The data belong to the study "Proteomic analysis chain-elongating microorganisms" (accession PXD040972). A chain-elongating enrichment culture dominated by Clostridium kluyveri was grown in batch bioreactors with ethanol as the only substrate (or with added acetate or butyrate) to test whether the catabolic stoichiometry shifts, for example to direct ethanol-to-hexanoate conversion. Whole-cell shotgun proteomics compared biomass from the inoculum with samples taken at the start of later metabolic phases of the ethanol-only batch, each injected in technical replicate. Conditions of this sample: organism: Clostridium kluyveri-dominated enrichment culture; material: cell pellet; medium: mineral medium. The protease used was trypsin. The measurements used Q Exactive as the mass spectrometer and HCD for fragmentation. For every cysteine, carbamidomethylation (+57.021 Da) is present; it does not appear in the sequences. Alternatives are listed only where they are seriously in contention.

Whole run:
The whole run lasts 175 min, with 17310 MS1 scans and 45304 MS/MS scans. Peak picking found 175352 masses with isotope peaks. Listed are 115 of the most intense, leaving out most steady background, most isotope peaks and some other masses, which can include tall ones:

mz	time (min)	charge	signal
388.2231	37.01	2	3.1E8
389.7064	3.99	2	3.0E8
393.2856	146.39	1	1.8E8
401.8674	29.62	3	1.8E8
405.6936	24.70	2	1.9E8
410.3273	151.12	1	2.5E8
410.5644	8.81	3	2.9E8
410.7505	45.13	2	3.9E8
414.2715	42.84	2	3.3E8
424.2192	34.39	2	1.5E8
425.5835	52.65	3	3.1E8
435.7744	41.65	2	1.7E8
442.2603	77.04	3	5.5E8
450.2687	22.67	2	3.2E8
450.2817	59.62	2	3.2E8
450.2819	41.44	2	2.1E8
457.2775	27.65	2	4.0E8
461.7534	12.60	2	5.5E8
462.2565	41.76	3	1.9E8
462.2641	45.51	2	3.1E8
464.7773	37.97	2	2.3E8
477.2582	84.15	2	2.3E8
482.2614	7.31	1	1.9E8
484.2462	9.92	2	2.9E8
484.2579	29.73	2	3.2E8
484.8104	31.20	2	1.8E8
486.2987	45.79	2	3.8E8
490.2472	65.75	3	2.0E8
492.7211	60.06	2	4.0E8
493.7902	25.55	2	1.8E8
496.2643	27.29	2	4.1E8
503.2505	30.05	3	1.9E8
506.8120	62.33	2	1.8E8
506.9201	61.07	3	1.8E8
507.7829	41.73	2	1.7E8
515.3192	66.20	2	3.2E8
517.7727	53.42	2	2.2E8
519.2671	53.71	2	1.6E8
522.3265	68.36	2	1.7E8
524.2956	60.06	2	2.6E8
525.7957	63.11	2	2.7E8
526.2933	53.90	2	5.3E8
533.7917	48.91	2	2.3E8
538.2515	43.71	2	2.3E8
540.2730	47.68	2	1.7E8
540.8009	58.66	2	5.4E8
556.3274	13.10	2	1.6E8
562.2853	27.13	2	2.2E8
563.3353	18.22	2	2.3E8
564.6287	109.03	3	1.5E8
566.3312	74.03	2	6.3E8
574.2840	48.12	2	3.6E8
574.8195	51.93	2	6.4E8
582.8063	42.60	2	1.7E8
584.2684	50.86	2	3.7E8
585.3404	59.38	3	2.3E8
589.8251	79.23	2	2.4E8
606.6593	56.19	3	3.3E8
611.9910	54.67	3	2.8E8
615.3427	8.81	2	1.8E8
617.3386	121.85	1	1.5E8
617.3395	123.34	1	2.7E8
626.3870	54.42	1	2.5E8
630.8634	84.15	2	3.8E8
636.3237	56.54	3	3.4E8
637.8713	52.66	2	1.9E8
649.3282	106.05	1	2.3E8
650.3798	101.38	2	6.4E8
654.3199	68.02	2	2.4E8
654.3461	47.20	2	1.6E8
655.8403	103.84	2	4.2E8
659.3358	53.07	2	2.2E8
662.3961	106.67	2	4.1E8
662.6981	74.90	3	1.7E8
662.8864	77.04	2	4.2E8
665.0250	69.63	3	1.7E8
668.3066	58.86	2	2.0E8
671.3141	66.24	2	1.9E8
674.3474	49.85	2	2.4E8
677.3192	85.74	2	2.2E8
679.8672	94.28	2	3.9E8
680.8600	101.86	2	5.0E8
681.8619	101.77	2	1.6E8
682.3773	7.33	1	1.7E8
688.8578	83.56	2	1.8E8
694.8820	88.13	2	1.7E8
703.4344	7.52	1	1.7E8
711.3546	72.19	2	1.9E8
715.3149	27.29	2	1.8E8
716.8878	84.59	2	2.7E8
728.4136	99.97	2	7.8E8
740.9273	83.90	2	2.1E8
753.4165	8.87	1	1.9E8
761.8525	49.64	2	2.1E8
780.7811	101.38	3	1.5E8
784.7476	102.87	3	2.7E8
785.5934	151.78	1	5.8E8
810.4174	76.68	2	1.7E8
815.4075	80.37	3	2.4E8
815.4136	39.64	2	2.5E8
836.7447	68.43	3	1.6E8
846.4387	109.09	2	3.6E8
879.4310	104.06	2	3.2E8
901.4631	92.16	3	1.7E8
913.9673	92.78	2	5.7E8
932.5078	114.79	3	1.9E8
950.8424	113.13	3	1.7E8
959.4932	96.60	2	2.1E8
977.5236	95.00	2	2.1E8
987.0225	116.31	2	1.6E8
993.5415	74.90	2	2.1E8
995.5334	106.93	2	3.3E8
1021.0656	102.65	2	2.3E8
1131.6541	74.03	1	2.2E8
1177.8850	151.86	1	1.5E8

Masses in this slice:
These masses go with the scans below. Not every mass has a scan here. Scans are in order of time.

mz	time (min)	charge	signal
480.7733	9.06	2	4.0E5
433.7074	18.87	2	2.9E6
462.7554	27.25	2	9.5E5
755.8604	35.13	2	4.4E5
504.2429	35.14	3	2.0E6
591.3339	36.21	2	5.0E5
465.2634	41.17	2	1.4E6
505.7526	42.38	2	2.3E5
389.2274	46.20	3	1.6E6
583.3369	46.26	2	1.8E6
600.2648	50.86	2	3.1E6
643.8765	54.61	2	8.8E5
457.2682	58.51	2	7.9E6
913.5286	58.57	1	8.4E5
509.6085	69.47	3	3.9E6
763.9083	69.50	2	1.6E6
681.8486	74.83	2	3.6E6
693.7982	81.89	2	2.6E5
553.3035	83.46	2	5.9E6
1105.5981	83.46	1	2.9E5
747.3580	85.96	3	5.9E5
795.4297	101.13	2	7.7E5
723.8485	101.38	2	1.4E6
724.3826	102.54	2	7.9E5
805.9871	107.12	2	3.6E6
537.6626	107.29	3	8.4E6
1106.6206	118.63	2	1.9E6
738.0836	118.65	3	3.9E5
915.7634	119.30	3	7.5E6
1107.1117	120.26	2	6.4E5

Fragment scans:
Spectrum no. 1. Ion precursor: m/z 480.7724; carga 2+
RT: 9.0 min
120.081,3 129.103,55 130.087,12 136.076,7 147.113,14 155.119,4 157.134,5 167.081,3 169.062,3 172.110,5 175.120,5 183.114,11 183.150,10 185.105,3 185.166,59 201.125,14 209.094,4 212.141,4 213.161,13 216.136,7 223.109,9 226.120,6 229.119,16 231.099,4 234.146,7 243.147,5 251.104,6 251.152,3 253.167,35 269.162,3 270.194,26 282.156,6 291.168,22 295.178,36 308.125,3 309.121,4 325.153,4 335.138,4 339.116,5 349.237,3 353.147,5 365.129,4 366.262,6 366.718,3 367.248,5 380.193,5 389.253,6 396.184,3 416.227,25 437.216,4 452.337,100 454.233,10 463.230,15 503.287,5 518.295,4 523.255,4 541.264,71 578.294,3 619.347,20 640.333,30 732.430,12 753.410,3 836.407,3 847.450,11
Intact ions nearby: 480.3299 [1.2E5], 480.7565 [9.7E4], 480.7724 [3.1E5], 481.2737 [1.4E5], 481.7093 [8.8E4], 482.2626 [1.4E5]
Fragment annotation:
y1-H2O	129.103
y1-NH3	130.087
y1	147.113
a2	201.125
b2	229.119
y6++	366.718
y3	389.253
y4	518.295
y5	619.347
y6	732.430
y7	847.450
Best candidate: LDITENKK, highly likely

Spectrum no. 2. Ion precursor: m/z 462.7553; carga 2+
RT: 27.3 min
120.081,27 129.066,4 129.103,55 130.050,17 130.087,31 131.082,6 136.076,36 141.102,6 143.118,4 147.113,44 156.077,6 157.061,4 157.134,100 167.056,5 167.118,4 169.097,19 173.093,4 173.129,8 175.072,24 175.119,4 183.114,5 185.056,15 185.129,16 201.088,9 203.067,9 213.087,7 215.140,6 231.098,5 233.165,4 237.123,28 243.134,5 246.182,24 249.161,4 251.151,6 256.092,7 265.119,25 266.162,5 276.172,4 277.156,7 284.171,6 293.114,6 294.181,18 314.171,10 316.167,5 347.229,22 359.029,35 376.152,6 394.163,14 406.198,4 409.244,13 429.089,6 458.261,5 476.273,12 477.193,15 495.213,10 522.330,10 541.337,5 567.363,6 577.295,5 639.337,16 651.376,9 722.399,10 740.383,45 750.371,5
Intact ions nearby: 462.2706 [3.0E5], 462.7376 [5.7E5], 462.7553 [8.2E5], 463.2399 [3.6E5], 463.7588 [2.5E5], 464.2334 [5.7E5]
Fragment annotation:
y1-H2O	129.103
y1-NH3	130.087
imm Y	136.076
y1	147.113
a2	157.134
b2-H2O	167.118
b2	185.129
y2	246.182
y3	347.229
internal-TYE-H2O	376.152
internal-TYE	394.163
y4-H2O	458.261
y4	476.273
internal-TYET	495.213
y5	639.337
y6	740.383
Best candidate: AITYETVK, almost certain

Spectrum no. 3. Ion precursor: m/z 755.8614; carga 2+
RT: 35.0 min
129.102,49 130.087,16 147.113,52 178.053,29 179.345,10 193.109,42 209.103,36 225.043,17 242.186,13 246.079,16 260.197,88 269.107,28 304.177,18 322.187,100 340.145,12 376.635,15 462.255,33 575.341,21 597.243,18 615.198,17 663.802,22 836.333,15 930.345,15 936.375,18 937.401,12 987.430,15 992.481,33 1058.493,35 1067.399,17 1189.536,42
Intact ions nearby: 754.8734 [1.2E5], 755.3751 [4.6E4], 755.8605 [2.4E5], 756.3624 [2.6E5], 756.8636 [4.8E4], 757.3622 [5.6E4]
Fragment annotation:
y1-H2O	129.102
y1-NH3	130.087
y1	147.113
internal-AH	209.103
y2-H2O	242.186
y2	260.197
internal-HM	269.107
b3-H2O	304.177
b3	322.187
internal-AHM	340.145
y4	462.255
y5	575.341
y11++	663.802
b8	936.375
y9	1058.493
y10	1189.536
Best candidate: IAHMADCHISDIK, almost certain

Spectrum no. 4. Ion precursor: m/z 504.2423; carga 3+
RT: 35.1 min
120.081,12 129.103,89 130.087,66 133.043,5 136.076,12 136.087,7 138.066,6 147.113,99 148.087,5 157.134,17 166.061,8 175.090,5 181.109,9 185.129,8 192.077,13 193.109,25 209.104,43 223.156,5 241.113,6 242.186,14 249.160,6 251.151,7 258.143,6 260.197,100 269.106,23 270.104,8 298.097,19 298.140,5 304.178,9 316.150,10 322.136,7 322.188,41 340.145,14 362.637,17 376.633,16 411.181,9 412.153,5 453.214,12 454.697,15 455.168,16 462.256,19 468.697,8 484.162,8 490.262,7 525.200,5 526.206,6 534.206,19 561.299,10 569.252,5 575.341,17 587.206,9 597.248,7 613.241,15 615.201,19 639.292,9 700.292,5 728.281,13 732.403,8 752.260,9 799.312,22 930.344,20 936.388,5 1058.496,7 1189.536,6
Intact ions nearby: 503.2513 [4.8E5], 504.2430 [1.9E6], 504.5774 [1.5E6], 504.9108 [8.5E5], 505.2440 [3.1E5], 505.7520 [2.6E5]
The same neutral mass as scan 3, in a different charge state and at about the same time. The peaks in common include scan 3's b3, b8, y1, y2, y4, y5, y9 and y10.
Fragment annotation:
y1-H2O	129.103
y1-NH3	130.087
imm C(cam)	133.043
y1	147.113
a2	157.134
internal-AH-CO	181.109
b2	185.129
internal-AH	209.104
internal-HI-CO	223.156
internal-HM-CO	241.113
y2-H2O	242.186
internal-HI	251.151
y2	260.197
internal-HM	269.106
internal-CH-CO	270.104
internal-CH	298.097
internal-ISD-H2O	298.140
b3-H2O	304.178
internal-ISD	316.150
b3	322.188
internal-AHM	340.145
internal-CHI	411.181
internal-HISD	453.214
y4	462.256
b8++	468.697
internal-ADCH	484.162
internal-DCHI	526.206
y5	575.341
b6	639.292
b8	936.388
y9	1058.496
y10	1189.536
Best candidate: IAHMADCHISDIK, almost certain

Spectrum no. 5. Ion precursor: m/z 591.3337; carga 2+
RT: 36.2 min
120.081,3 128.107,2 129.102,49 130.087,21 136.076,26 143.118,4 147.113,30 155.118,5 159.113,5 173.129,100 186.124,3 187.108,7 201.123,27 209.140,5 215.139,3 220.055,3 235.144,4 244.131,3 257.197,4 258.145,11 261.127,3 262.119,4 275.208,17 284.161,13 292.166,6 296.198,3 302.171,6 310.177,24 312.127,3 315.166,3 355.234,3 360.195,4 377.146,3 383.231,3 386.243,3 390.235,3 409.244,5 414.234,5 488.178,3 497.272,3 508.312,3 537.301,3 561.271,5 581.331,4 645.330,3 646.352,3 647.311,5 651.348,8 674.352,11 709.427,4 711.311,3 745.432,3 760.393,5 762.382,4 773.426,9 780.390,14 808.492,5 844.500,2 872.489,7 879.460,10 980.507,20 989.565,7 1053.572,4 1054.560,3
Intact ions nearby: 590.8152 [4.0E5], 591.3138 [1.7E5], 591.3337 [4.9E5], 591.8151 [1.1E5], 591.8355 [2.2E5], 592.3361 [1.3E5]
Fragment annotation:
y1-H2O	129.102
y1-NH3	130.087
imm Y	136.076
y1	147.113
b2	186.124
y2-H2O	292.166
y2	310.177
b3	315.166
internal-VM[Oxidation]I	360.195
a4	386.243
y3	409.244
b4	414.234
b5-CH4SO	497.272
y4	508.312
b5	561.271
b6	674.352
b7-CH4SO	709.427
a7	745.432
b7	773.426
b8-CH4SO	808.492
a8	844.500
b8	872.489
y9-CH4SO	989.565
y9	1053.572
Best candidate: KGEVM[Oxidation]IVVYK, almost certain

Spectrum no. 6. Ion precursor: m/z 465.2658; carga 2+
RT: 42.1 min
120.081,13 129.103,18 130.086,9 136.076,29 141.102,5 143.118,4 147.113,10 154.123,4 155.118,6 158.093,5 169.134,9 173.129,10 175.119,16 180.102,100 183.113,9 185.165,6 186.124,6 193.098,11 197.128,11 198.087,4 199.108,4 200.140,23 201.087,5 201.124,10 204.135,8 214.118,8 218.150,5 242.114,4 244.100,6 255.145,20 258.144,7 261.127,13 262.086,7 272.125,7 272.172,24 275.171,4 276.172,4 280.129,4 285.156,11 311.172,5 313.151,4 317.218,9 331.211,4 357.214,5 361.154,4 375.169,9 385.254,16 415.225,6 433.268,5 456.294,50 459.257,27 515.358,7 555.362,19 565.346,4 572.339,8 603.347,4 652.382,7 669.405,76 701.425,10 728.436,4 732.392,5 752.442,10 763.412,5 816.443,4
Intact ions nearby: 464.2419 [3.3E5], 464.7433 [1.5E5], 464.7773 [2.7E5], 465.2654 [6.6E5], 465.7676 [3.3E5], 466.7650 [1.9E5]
Fragment annotation:
y1-NH3	158.093
y1	175.119
b2-CH4SO	197.128
y2-NH3	255.145
b2	261.127
y2	272.172
internal-NVA	285.156
b3-CH4SO	311.172
internal-M[Oxidation]NV	361.154
b3	375.169
y3	385.254
precursor-CH4SO++	433.268
y4	456.294
y5	555.362
y6-NH3	652.382
y6	669.405
y7-CH4SO	752.442
y7	816.443
Best candidate: LM[Oxidation]NVALPR, almost certain

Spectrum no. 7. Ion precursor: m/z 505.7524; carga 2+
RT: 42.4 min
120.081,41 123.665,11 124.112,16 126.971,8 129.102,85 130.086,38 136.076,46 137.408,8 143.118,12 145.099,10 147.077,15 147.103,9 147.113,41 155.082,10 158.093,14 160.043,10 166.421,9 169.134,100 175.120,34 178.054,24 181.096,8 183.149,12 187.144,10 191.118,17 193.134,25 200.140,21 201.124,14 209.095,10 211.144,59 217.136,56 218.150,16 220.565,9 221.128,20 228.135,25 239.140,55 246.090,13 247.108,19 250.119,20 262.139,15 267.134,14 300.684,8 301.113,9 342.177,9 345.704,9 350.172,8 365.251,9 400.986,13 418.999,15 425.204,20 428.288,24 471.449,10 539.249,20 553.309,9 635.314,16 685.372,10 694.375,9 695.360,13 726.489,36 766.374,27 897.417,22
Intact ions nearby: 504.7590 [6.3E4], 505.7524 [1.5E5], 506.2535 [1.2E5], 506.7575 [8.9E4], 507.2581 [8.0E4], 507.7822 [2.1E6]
Fragment annotation:
y1-H2O	129.102
y1-NH3	130.086
imm Y	136.076
y1	147.113
a2	217.136
y2	262.139
internal-NIN	342.177
y3	425.204
y4	539.249
y6	766.374
y7	897.417
Best candidate: IMNINYDK, almost certain

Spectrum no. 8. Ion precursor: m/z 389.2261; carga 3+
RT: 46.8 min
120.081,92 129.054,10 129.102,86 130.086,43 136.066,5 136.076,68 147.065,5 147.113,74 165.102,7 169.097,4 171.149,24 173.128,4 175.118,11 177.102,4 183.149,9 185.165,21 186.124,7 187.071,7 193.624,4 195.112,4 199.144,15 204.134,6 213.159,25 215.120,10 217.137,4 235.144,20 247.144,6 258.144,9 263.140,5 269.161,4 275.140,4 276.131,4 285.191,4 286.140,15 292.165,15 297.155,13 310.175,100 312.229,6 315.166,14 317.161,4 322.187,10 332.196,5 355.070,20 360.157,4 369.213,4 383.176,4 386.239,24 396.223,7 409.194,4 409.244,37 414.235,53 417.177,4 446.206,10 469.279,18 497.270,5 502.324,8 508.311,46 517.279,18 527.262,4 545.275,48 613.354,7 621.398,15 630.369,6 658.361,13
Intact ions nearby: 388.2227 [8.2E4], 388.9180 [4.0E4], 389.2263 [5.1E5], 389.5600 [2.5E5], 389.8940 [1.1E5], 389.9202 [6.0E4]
Compared with scan 5, the neutral mass is about 16.00 Da lighter. The peaks in common include scan 5's b2, b3, b4, y1, y2, y3 and y4. Moved by the same mass: that scan's b5 to 545.275, b6 to 658.361.
Fragment annotation:
y1-H2O	129.102
y1-NH3	130.086
imm Y	136.076
y1	147.113
b2-NH3	169.097
internal-VV-CO	171.149
internal-IV-CO	185.165
b2	186.124
internal-GE	187.071
internal-VV	199.144
internal-IV	213.159
internal-VY-CO	235.144
internal-VY	263.140
internal-GEV	286.140
y2-H2O	292.165
b3-H2O	297.155
y2	310.175
internal-IVV	312.229
b3	315.166
internal-EVM	360.157
a4	386.239
b4-H2O	396.223
y3	409.244
b4	414.235
internal-GEVM	417.177
y4	508.311
a5	517.279
b5-H2O	527.262
b5	545.275
y5	621.398
b6	658.361
Best candidate: KGEVMIVVYK, almost certain

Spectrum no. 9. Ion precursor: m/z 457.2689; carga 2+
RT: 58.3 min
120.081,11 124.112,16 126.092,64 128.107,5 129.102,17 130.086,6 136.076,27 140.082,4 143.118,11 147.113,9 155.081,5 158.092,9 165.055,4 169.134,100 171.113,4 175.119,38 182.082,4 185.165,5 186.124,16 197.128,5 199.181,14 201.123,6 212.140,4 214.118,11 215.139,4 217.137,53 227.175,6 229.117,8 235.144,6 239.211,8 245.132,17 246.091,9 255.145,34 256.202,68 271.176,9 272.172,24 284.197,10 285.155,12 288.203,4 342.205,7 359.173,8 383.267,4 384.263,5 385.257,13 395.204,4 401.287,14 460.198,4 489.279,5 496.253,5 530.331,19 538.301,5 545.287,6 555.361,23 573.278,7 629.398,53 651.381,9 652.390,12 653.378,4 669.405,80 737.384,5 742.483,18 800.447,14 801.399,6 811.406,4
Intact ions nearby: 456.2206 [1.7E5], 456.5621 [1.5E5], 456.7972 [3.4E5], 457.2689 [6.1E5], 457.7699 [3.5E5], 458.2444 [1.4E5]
Relative to scan 6, this peptide measures about 15.99 Da lighter. Shared peaks include scan 6's y1, y2, y3, y5 and y6. Moved by the same mass: that scan's b2 to 245.132, b3 to 359.173, y7 to 800.447.
Fragment annotation:
y1-NH3	158.092
y1	175.119
a2	217.137
b2	245.132
y2-NH3	255.145
y2	272.172
internal-VAL	284.197
internal-NVA	285.155
b3	359.173
y3	385.257
y5	555.361
y6	669.405
y7	800.447
Best candidate: LMNVALPR, almost certain

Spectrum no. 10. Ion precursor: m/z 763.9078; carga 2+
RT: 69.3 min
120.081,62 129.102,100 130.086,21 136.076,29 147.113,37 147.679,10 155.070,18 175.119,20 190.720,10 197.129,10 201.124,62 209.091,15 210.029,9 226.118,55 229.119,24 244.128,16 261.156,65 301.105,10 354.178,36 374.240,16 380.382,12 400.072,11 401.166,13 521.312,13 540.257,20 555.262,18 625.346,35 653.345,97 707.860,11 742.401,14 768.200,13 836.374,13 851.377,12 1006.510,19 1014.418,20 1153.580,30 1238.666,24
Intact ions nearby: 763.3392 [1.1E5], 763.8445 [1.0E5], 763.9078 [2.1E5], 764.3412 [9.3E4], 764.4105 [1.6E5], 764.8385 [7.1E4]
Fragment annotation:
imm F	120.081
y1-H2O	129.102
y1-NH3	130.086
imm Y	136.076
y1	147.113
internal-PQ	226.118
y2-NH3	244.128
y2	261.156
internal-PQQ	354.178
y3	374.240
y4	521.312
b4	540.257
a5	625.346
b5	653.345
b8	1006.510
b9	1153.580
Best candidate: RGYYIPQQFINK, almost certain

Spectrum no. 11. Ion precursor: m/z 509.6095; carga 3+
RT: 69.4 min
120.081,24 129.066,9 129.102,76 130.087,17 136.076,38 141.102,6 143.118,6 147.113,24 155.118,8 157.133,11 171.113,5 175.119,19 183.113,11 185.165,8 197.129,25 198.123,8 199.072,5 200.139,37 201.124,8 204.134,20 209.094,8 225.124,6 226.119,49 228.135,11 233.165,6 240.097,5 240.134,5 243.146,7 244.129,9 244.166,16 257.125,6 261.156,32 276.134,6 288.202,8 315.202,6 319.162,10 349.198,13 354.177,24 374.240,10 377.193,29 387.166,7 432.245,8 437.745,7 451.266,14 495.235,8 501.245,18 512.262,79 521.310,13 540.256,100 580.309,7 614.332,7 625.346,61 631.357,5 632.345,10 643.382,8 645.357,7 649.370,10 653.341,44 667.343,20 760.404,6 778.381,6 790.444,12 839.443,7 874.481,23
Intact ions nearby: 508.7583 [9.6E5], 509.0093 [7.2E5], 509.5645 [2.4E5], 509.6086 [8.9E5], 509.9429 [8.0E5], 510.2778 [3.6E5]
The same neutral mass as scan 10, in a different charge state and at about the same time. The peaks in common include that scan's b4, b5, y1, y2, y3 and y4.
Fragment annotation:
imm F	120.081
y1-H2O	129.102
y1-NH3	130.087
imm Y	136.076
y1	147.113
y2-H2O	243.146
y2-NH3	244.129
y2	261.156
a3	349.198
internal-PQQ	354.177
y3	374.240
b3	377.193
y7++	437.745
internal-PQQF	501.245
a4	512.262
y4	521.310
b4	540.256
internal-PQQFI	614.332
a5	625.346
y5-NH3	632.345
y5	649.370
b5	653.341
y6-NH3	760.404
y7	874.481
Best candidate: RGYYIPQQFINK, almost certain

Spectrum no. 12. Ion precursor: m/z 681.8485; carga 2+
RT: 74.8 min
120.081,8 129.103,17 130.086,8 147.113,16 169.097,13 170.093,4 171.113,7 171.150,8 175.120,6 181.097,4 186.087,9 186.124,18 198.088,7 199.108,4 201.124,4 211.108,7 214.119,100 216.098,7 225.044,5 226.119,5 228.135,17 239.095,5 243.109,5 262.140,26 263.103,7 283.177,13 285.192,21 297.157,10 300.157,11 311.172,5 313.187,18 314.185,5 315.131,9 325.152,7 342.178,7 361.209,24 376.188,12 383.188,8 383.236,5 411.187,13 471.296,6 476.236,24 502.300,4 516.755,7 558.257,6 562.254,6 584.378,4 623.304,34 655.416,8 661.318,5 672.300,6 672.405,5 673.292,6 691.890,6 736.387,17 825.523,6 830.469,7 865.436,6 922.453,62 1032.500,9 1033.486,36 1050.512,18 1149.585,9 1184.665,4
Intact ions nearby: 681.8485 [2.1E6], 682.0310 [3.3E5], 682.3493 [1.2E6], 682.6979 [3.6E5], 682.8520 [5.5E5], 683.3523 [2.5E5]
Fragment annotation:
imm F	120.081
y1-H2O	129.103
y1-NH3	130.086
y1	147.113
internal-QG	186.087
a3	186.124
b3	214.119
internal-VQ	228.135
y2	262.140
internal-FD	263.103
a4	285.192
internal-GEI	300.157
b4	313.187
internal-QGE	315.131
y3	361.209
internal-IFD	376.188
y4	476.236
y9-H2O++	516.755
y5	623.304
y6	736.387
y7	865.436
y8	922.453
y9-H2O	1032.500
y9-NH3	1033.486
y9	1050.512
y10	1149.585
Best candidate: GGVVQGEIFDVDK, almost certain

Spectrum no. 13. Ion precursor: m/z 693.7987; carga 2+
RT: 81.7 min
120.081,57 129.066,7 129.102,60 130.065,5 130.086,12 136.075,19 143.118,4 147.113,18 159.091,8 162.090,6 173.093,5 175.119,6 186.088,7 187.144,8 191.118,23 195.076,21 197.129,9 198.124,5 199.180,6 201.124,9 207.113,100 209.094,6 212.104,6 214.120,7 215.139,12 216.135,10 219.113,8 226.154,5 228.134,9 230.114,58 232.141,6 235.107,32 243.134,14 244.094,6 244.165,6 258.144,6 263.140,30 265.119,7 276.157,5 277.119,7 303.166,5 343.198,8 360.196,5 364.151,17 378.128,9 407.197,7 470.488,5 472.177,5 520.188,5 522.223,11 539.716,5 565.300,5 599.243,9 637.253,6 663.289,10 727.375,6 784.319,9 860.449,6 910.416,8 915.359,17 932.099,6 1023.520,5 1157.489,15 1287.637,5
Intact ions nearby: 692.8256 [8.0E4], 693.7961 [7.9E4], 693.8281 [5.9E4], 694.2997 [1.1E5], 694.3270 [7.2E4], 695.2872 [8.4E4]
Fragment annotation:
imm F	120.081
y1-H2O	129.102
y1-NH3	130.086
y1	147.113
b2-H2O	212.104
b2	230.114
y2-H2O	258.144
y2	276.157
b3	343.198
internal-FDD	378.128
y3	407.197
y4	522.223
y5	637.253
y6	784.319
y7	915.359
y9	1157.489
Best candidate: TQLEMFDDMEK, almost certain

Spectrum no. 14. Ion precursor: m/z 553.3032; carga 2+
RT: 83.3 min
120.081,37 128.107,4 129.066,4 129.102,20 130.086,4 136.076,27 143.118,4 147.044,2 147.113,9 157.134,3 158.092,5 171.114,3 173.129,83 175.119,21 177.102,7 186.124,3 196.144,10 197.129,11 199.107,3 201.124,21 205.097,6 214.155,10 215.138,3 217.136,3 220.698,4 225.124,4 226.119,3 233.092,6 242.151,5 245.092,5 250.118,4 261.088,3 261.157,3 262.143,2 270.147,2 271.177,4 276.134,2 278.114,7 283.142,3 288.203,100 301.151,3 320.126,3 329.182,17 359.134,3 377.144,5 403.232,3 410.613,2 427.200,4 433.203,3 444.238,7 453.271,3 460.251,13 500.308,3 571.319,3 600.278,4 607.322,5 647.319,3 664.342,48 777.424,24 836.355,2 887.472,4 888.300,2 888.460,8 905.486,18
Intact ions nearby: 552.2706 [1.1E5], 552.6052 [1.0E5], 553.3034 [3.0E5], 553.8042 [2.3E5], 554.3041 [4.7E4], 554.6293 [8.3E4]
Fragment annotation:
imm F	120.081
internal-IG-CO	143.118
y1-NH3	158.092
internal-IG	171.114
a2	173.129
y1	175.119
internal-GF-CO	177.102
b2	201.124
internal-GF	205.097
internal-IQ-CO	214.155
internal-IQ	242.151
y2-NH3	271.177
y2	288.203
internal-FGD	320.126
b3	329.182
internal-GFGD	377.144
y3	403.232
y8-H2O++	444.238
y4	460.251
y5	607.322
y6-NH3	647.319
y6	664.342
y7	777.424
y8-H2O	887.472
y8-NH3	888.460
y8	905.486
Best candidate: SIQIGFGDIR, almost certain

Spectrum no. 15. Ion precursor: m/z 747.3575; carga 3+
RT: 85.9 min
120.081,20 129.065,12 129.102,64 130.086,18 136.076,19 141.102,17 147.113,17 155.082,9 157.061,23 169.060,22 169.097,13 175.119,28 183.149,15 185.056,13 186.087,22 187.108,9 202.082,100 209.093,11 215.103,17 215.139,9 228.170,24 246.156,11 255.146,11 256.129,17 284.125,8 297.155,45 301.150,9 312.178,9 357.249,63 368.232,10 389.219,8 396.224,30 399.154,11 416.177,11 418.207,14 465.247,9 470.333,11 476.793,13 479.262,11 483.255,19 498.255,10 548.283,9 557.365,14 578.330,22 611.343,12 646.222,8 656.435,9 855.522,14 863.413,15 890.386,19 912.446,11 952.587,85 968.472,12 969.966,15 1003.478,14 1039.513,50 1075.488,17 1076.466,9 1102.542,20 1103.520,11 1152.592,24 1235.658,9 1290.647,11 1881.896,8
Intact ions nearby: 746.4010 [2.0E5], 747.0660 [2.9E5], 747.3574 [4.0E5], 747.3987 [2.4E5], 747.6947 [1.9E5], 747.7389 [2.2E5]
Fragment annotation:
imm Y	136.076
y1	175.119
b2-NH3	185.056
b2	202.082
b3-NH3	284.125
b3	301.150
y2	312.178
b4-NH3	399.154
b4	416.177
y3	498.255
y4	611.343
y15++	912.446
y7	968.472
y16++	969.966
y8	1039.513
y9	1152.592
Best candidate: SNVDVANYSHIAQNDLWHR isolated at M+1, almost certain

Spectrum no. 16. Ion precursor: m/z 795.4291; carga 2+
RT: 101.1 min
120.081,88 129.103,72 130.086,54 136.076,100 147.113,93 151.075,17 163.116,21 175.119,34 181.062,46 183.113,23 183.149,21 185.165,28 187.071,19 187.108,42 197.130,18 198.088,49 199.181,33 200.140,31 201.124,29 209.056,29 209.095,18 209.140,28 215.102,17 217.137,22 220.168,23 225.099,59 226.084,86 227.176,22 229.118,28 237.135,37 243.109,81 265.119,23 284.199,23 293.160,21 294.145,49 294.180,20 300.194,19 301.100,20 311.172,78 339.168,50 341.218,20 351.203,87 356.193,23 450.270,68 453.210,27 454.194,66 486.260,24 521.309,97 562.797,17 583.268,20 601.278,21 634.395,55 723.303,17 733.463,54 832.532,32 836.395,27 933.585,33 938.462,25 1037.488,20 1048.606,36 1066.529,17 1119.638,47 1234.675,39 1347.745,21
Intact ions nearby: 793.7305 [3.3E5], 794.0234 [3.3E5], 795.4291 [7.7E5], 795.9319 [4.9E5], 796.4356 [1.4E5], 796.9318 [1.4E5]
Fragment annotation:
imm F	120.081
y1-H2O	129.103
y1-NH3	130.086
y1	147.113
internal-TV-H2O	183.113
internal-DA	187.071
internal-TV	201.124
b2-H2O	225.099
b2-NH3	226.084
internal-ID	229.118
b2	243.109
internal-VIA	284.199
y2	294.180
internal-TVV	300.194
b3-NH3	339.168
internal-IAVG	341.218
y3	351.203
b3	356.193
y4	450.270
b4-H2O	453.210
b4-NH3	454.194
y5	521.309
y6	634.395
y7	733.463
y8	832.532
y9	933.585
b9-H2O	938.462
y10	1048.606
y11	1119.638
y12	1234.675
y13	1347.745
Best candidate: QNIDADTVVIAVGFK, almost certain

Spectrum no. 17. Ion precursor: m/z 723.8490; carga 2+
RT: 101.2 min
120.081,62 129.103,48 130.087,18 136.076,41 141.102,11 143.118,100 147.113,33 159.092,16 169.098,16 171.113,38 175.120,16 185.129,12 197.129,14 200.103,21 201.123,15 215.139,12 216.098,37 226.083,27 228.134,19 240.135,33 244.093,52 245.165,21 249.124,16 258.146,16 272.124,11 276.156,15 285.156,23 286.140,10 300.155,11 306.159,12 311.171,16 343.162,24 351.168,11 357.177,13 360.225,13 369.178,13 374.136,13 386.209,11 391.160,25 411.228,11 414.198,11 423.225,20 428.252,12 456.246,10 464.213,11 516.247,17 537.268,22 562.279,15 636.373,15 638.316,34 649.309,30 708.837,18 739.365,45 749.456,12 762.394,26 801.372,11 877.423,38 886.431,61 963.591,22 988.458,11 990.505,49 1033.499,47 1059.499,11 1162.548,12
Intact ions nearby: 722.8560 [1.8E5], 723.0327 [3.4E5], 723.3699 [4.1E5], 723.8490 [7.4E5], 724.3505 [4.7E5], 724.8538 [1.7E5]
Fragment annotation:
imm F	120.081
y1-H2O	129.103
y1-NH3	130.087
a2	143.118
y1	147.113
b2	171.113
y2-H2O	258.146
y2	276.156
b3	285.156
internal-LNE	357.177
internal-NEF	391.160
b4	414.198
y3	423.225
internal-FTTN	464.213
y4	537.268
y5	638.316
y6	739.365
y7	886.431
y8	1033.499
y9	1162.548
Best candidate: GLNEFFTTNFEK, almost certain
Probable second peptide in the scan: AQDGITIIYLNVK (2+), giving b2 200.103, y3 360.225, y5 636.373, y6 749.456, y8 963.591

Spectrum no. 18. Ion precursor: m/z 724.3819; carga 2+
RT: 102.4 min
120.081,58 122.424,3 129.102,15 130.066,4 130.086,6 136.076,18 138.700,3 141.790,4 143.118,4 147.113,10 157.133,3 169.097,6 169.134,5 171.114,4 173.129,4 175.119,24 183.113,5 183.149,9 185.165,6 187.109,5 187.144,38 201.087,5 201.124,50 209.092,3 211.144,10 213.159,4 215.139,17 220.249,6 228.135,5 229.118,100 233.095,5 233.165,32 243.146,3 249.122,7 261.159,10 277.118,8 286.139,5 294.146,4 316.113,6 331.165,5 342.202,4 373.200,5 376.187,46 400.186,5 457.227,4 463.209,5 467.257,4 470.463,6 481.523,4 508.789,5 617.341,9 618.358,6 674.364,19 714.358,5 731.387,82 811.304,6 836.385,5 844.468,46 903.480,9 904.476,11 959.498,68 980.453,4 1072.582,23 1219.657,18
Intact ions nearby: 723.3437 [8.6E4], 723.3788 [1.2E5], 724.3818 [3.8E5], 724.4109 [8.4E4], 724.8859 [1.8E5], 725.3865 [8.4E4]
Fragment annotation:
imm F	120.081
internal-IG-CO	143.118
internal-IG	171.114
y1	175.119
a2	201.124
internal-IGG	228.135
b2	229.118
internal-TM	233.095
internal-FI-CO	233.165
internal-EF-CO	249.122
internal-FI	261.159
internal-EF	277.118
internal-DIG	286.139
internal-IDI	342.202
b3	376.187
y5	617.341
y6	674.364
y7-NH3	714.358
y7	731.387
y8	844.468
y9	959.498
y10	1072.582
y11	1219.657
Best candidate: VEFIDIGGPTMIR, almost certain

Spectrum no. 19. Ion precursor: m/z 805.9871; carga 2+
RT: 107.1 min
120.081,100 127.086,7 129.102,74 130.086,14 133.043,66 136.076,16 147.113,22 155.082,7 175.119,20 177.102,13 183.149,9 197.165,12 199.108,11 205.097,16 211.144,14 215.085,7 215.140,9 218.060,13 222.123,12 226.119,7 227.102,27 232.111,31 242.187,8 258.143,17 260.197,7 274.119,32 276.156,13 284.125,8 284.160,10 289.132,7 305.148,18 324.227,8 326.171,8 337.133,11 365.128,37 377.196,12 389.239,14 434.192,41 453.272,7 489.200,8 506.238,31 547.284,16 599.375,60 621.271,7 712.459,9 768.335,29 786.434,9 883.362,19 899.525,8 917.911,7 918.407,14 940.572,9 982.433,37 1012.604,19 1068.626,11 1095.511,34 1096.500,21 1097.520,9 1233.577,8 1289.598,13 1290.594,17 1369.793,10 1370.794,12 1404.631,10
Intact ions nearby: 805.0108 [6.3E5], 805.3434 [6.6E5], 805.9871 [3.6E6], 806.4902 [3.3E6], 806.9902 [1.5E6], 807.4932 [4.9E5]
Fragment annotation:
y1-H2O	129.102
y1-NH3	130.086
y1	147.113
b2	242.187
y2-H2O	258.143
y2	276.156
y3	389.239
y5	599.375
y6	712.459
b7	786.434
b8	899.525
y8	940.572
b9	1012.604
y9	1068.626
y12	1369.793
y12 isotope	1370.794
Best candidate: KISTIQDILPLLEK, almost certain
Probable second peptide in the scan: FGCVDGPEFDGHLVDFDEAMR (3+), giving y1 175.119, b2 205.097, b3 365.128, y3 377.196, y4 506.238, y5 621.271, y6 768.335, y7 883.362, y8 982.433, y9 1095.511, y11 1289.598

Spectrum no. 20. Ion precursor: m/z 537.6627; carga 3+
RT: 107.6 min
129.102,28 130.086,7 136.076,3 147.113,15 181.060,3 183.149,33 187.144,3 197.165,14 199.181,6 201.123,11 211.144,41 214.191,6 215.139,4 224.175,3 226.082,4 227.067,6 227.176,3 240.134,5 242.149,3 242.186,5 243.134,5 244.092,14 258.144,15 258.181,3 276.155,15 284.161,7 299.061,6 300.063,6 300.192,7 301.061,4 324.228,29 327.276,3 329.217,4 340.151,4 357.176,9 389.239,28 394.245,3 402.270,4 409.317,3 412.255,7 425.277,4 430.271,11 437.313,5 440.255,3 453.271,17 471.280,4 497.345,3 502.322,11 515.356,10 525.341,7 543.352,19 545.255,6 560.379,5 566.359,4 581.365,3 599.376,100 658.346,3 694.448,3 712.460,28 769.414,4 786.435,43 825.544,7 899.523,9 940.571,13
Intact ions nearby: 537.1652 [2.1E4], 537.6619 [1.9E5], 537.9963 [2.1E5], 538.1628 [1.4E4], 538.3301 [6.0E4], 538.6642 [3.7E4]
Same neutral mass as scan 19, at another charge and at about the same time. Recurring here: that scan's b7, b8, y1, y2, y3, y5, y6 and y8.
Fragment annotation:
y1-H2O	129.102
y1-NH3	130.086
y1	147.113
internal-LP-CO	183.149
internal-TI-CO	187.144
internal-IL-CO	199.181
internal-IS	201.123
internal-LP	211.144
a2	214.191
internal-TI	215.139
b2-H2O	224.175
internal-IL	227.176
internal-IQ	242.149
b2	242.186
internal-LE	243.134
internal-QD	244.092
y2-H2O	258.144
y2	276.155
y5++	300.192
internal-ILP	324.228
b3	329.217
internal-IQD	357.176
y3	389.239
a4	402.270
b4-H2O	412.255
b4	430.271
internal-ILPL	437.313
internal-PLLE	453.271
y4	502.322
a5	515.356
b5-H2O	525.341
b5	543.352
y5-H2O	581.365
y5	599.376
y6-H2O	694.448
y6	712.460
b7-NH3	769.414
b7	786.435
y7	825.544
b8	899.523
y8	940.571
Best candidate: KISTIQDILPLLEK, almost certain

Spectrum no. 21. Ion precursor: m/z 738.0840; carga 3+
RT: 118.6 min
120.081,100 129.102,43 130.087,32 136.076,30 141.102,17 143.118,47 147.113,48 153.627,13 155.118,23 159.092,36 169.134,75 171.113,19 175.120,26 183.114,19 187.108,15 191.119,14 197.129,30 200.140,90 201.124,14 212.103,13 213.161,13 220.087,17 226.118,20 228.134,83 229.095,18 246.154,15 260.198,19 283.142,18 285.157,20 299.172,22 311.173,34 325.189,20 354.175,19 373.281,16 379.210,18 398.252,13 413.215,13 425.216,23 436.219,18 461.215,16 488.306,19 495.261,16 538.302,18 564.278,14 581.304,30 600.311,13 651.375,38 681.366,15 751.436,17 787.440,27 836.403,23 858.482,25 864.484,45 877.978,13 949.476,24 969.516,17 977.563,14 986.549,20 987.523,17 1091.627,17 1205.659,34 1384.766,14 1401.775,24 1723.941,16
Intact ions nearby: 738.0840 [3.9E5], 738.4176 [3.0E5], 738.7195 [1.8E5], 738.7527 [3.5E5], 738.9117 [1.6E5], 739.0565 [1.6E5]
Fragment annotation:
y1-H2O	129.102
y1-NH3	130.087
imm Y	136.076
y1	147.113
a2	200.140
b2	228.134
y2	260.198
internal-QGV	285.157
internal-IQG	299.172
internal-PVN	311.173
y3	373.281
b4	413.215
internal-PVNN	425.216
y4	488.306
b5-NH3	495.261
internal-PVNNL	538.302
b6-H2O	581.304
y5	651.375
y7	864.484
y8	977.563
y10	1205.659
y12	1401.775
Best candidate: NIQGVSVIPVNNLNVYDLLK, almost certain

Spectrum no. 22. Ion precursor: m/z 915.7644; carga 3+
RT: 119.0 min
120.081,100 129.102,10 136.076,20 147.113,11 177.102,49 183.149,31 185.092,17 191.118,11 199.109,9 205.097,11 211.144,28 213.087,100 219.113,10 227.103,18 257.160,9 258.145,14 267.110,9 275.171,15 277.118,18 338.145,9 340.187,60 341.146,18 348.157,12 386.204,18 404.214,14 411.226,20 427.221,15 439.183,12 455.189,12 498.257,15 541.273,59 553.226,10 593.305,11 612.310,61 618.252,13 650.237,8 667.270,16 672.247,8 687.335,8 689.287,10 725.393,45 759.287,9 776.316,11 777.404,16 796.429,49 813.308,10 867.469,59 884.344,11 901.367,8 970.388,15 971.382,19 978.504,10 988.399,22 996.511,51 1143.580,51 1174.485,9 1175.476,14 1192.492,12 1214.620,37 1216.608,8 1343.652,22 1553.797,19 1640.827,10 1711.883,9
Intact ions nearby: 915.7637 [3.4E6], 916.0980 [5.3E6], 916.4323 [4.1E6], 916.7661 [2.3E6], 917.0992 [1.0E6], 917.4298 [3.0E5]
Fragment annotation:
imm F	120.081
y1-H2O	129.102
imm Y	136.076
y1	147.113
a2	177.102
internal-PL-CO	183.149
internal-SP	185.092
internal-AF-CO	191.118
internal-PE-CO	199.109
b2	205.097
internal-PL	211.144
internal-PD	213.087
internal-AF	219.113
internal-PE	227.103
y2-H2O	257.160
y2-NH3	258.145
internal-HE	267.110
y2	275.171
internal-FE	277.118
internal-AHE	338.145
internal-PLE	340.187
internal-PEN	341.146
internal-EAF	348.157
y3-H2O	386.204
y3	404.214
internal-PLEA	411.226
internal-SPLE	427.221
internal-PDPE	439.183
internal-PENN	455.189
y4	541.273
internal-PDPEN	553.226
y5	612.310
internal-PENNY	618.252
internal-PDPENN	667.270
internal-PLEAFE	687.335
internal-PENNYA	689.287
y6	725.393
y14++	777.404
y7	796.429
y8	867.469
y9-H2O	978.504
y9	996.511
y10	1143.580
b11-H2O	1174.485
b11	1192.492
y11	1214.620
y12	1343.652
y14	1553.797
y15	1640.827
Best candidate: GFPDPENNYASPLEAFEAALAHEQK, almost certain

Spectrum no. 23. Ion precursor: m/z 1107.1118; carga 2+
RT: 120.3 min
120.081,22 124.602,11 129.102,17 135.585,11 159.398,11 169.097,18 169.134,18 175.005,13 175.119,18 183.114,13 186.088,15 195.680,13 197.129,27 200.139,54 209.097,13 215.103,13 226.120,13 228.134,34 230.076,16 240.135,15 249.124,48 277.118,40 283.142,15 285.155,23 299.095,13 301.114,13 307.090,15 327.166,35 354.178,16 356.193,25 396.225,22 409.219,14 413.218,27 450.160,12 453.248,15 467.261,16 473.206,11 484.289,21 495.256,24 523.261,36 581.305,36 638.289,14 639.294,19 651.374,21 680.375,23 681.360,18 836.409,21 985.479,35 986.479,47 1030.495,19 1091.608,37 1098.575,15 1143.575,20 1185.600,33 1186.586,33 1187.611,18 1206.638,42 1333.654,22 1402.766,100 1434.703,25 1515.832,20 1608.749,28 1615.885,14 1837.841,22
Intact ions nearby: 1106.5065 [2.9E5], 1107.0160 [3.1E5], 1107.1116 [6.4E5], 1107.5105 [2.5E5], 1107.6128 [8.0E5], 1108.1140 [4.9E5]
Compared with scan 21, this peptide measures about 0.98 Da heavier. Shared peaks include that scan's b2, b4 and y5. Shifted by that mass: scan 21's y10 to 1206.638, y12 to 1402.766.
Fragment annotation:
y1-H2O	129.102
a2	200.139
b2	228.134
internal-QGV	285.155
b3	356.193
b4	413.218
b5-NH3	495.256
b6-H2O	581.305
y5	651.374
b7-H2O	680.375
b7-NH3	681.360
y9	1091.608
y10	1206.638
y12	1402.766
y13	1515.832
Best candidate: NIQGVSVIPVN[Deamidated]NLNVYDLLK, more likely than not

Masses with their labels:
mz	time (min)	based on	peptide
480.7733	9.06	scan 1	LDITENKK
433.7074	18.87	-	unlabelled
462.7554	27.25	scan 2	AITYETVK
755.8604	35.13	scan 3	IAHMADCHISDIK
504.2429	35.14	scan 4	IAHMADCHISDIK
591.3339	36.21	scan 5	KGEVM[Oxidation]IVVYK
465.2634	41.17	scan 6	LM[Oxidation]NVALPR
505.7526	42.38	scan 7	IMNINYDK
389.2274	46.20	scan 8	KGEVMIVVYK
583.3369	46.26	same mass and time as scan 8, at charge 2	KGEVMIVVYK
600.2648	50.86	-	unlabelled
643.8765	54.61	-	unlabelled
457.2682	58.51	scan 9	LMNVALPR
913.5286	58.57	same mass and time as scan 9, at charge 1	LMNVALPR
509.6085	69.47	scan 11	RGYYIPQQFINK
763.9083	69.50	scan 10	RGYYIPQQFINK
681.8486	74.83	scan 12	GGVVQGEIFDVDK
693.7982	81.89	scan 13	TQLEMFDDMEK
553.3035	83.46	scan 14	SIQIGFGDIR
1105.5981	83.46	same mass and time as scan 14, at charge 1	SIQIGFGDIR
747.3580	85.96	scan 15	SNVDVANYSHIAQNDLWHR isolated at M+1
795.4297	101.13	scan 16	QNIDADTVVIAVGFK
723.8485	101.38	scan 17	GLNEFFTTNFEK
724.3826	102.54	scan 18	VEFIDIGGPTMIR
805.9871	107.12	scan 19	KISTIQDILPLLEK
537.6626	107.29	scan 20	KISTIQDILPLLEK
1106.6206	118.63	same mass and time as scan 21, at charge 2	NIQGVSVIPVNNLNVYDLLK
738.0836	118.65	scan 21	NIQGVSVIPVNNLNVYDLLK
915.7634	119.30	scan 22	GFPDPENNYASPLEAFEAALAHEQK
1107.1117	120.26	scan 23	NIQGVSVIPVN[Deamidated]NLNVYDLLK (uncertain)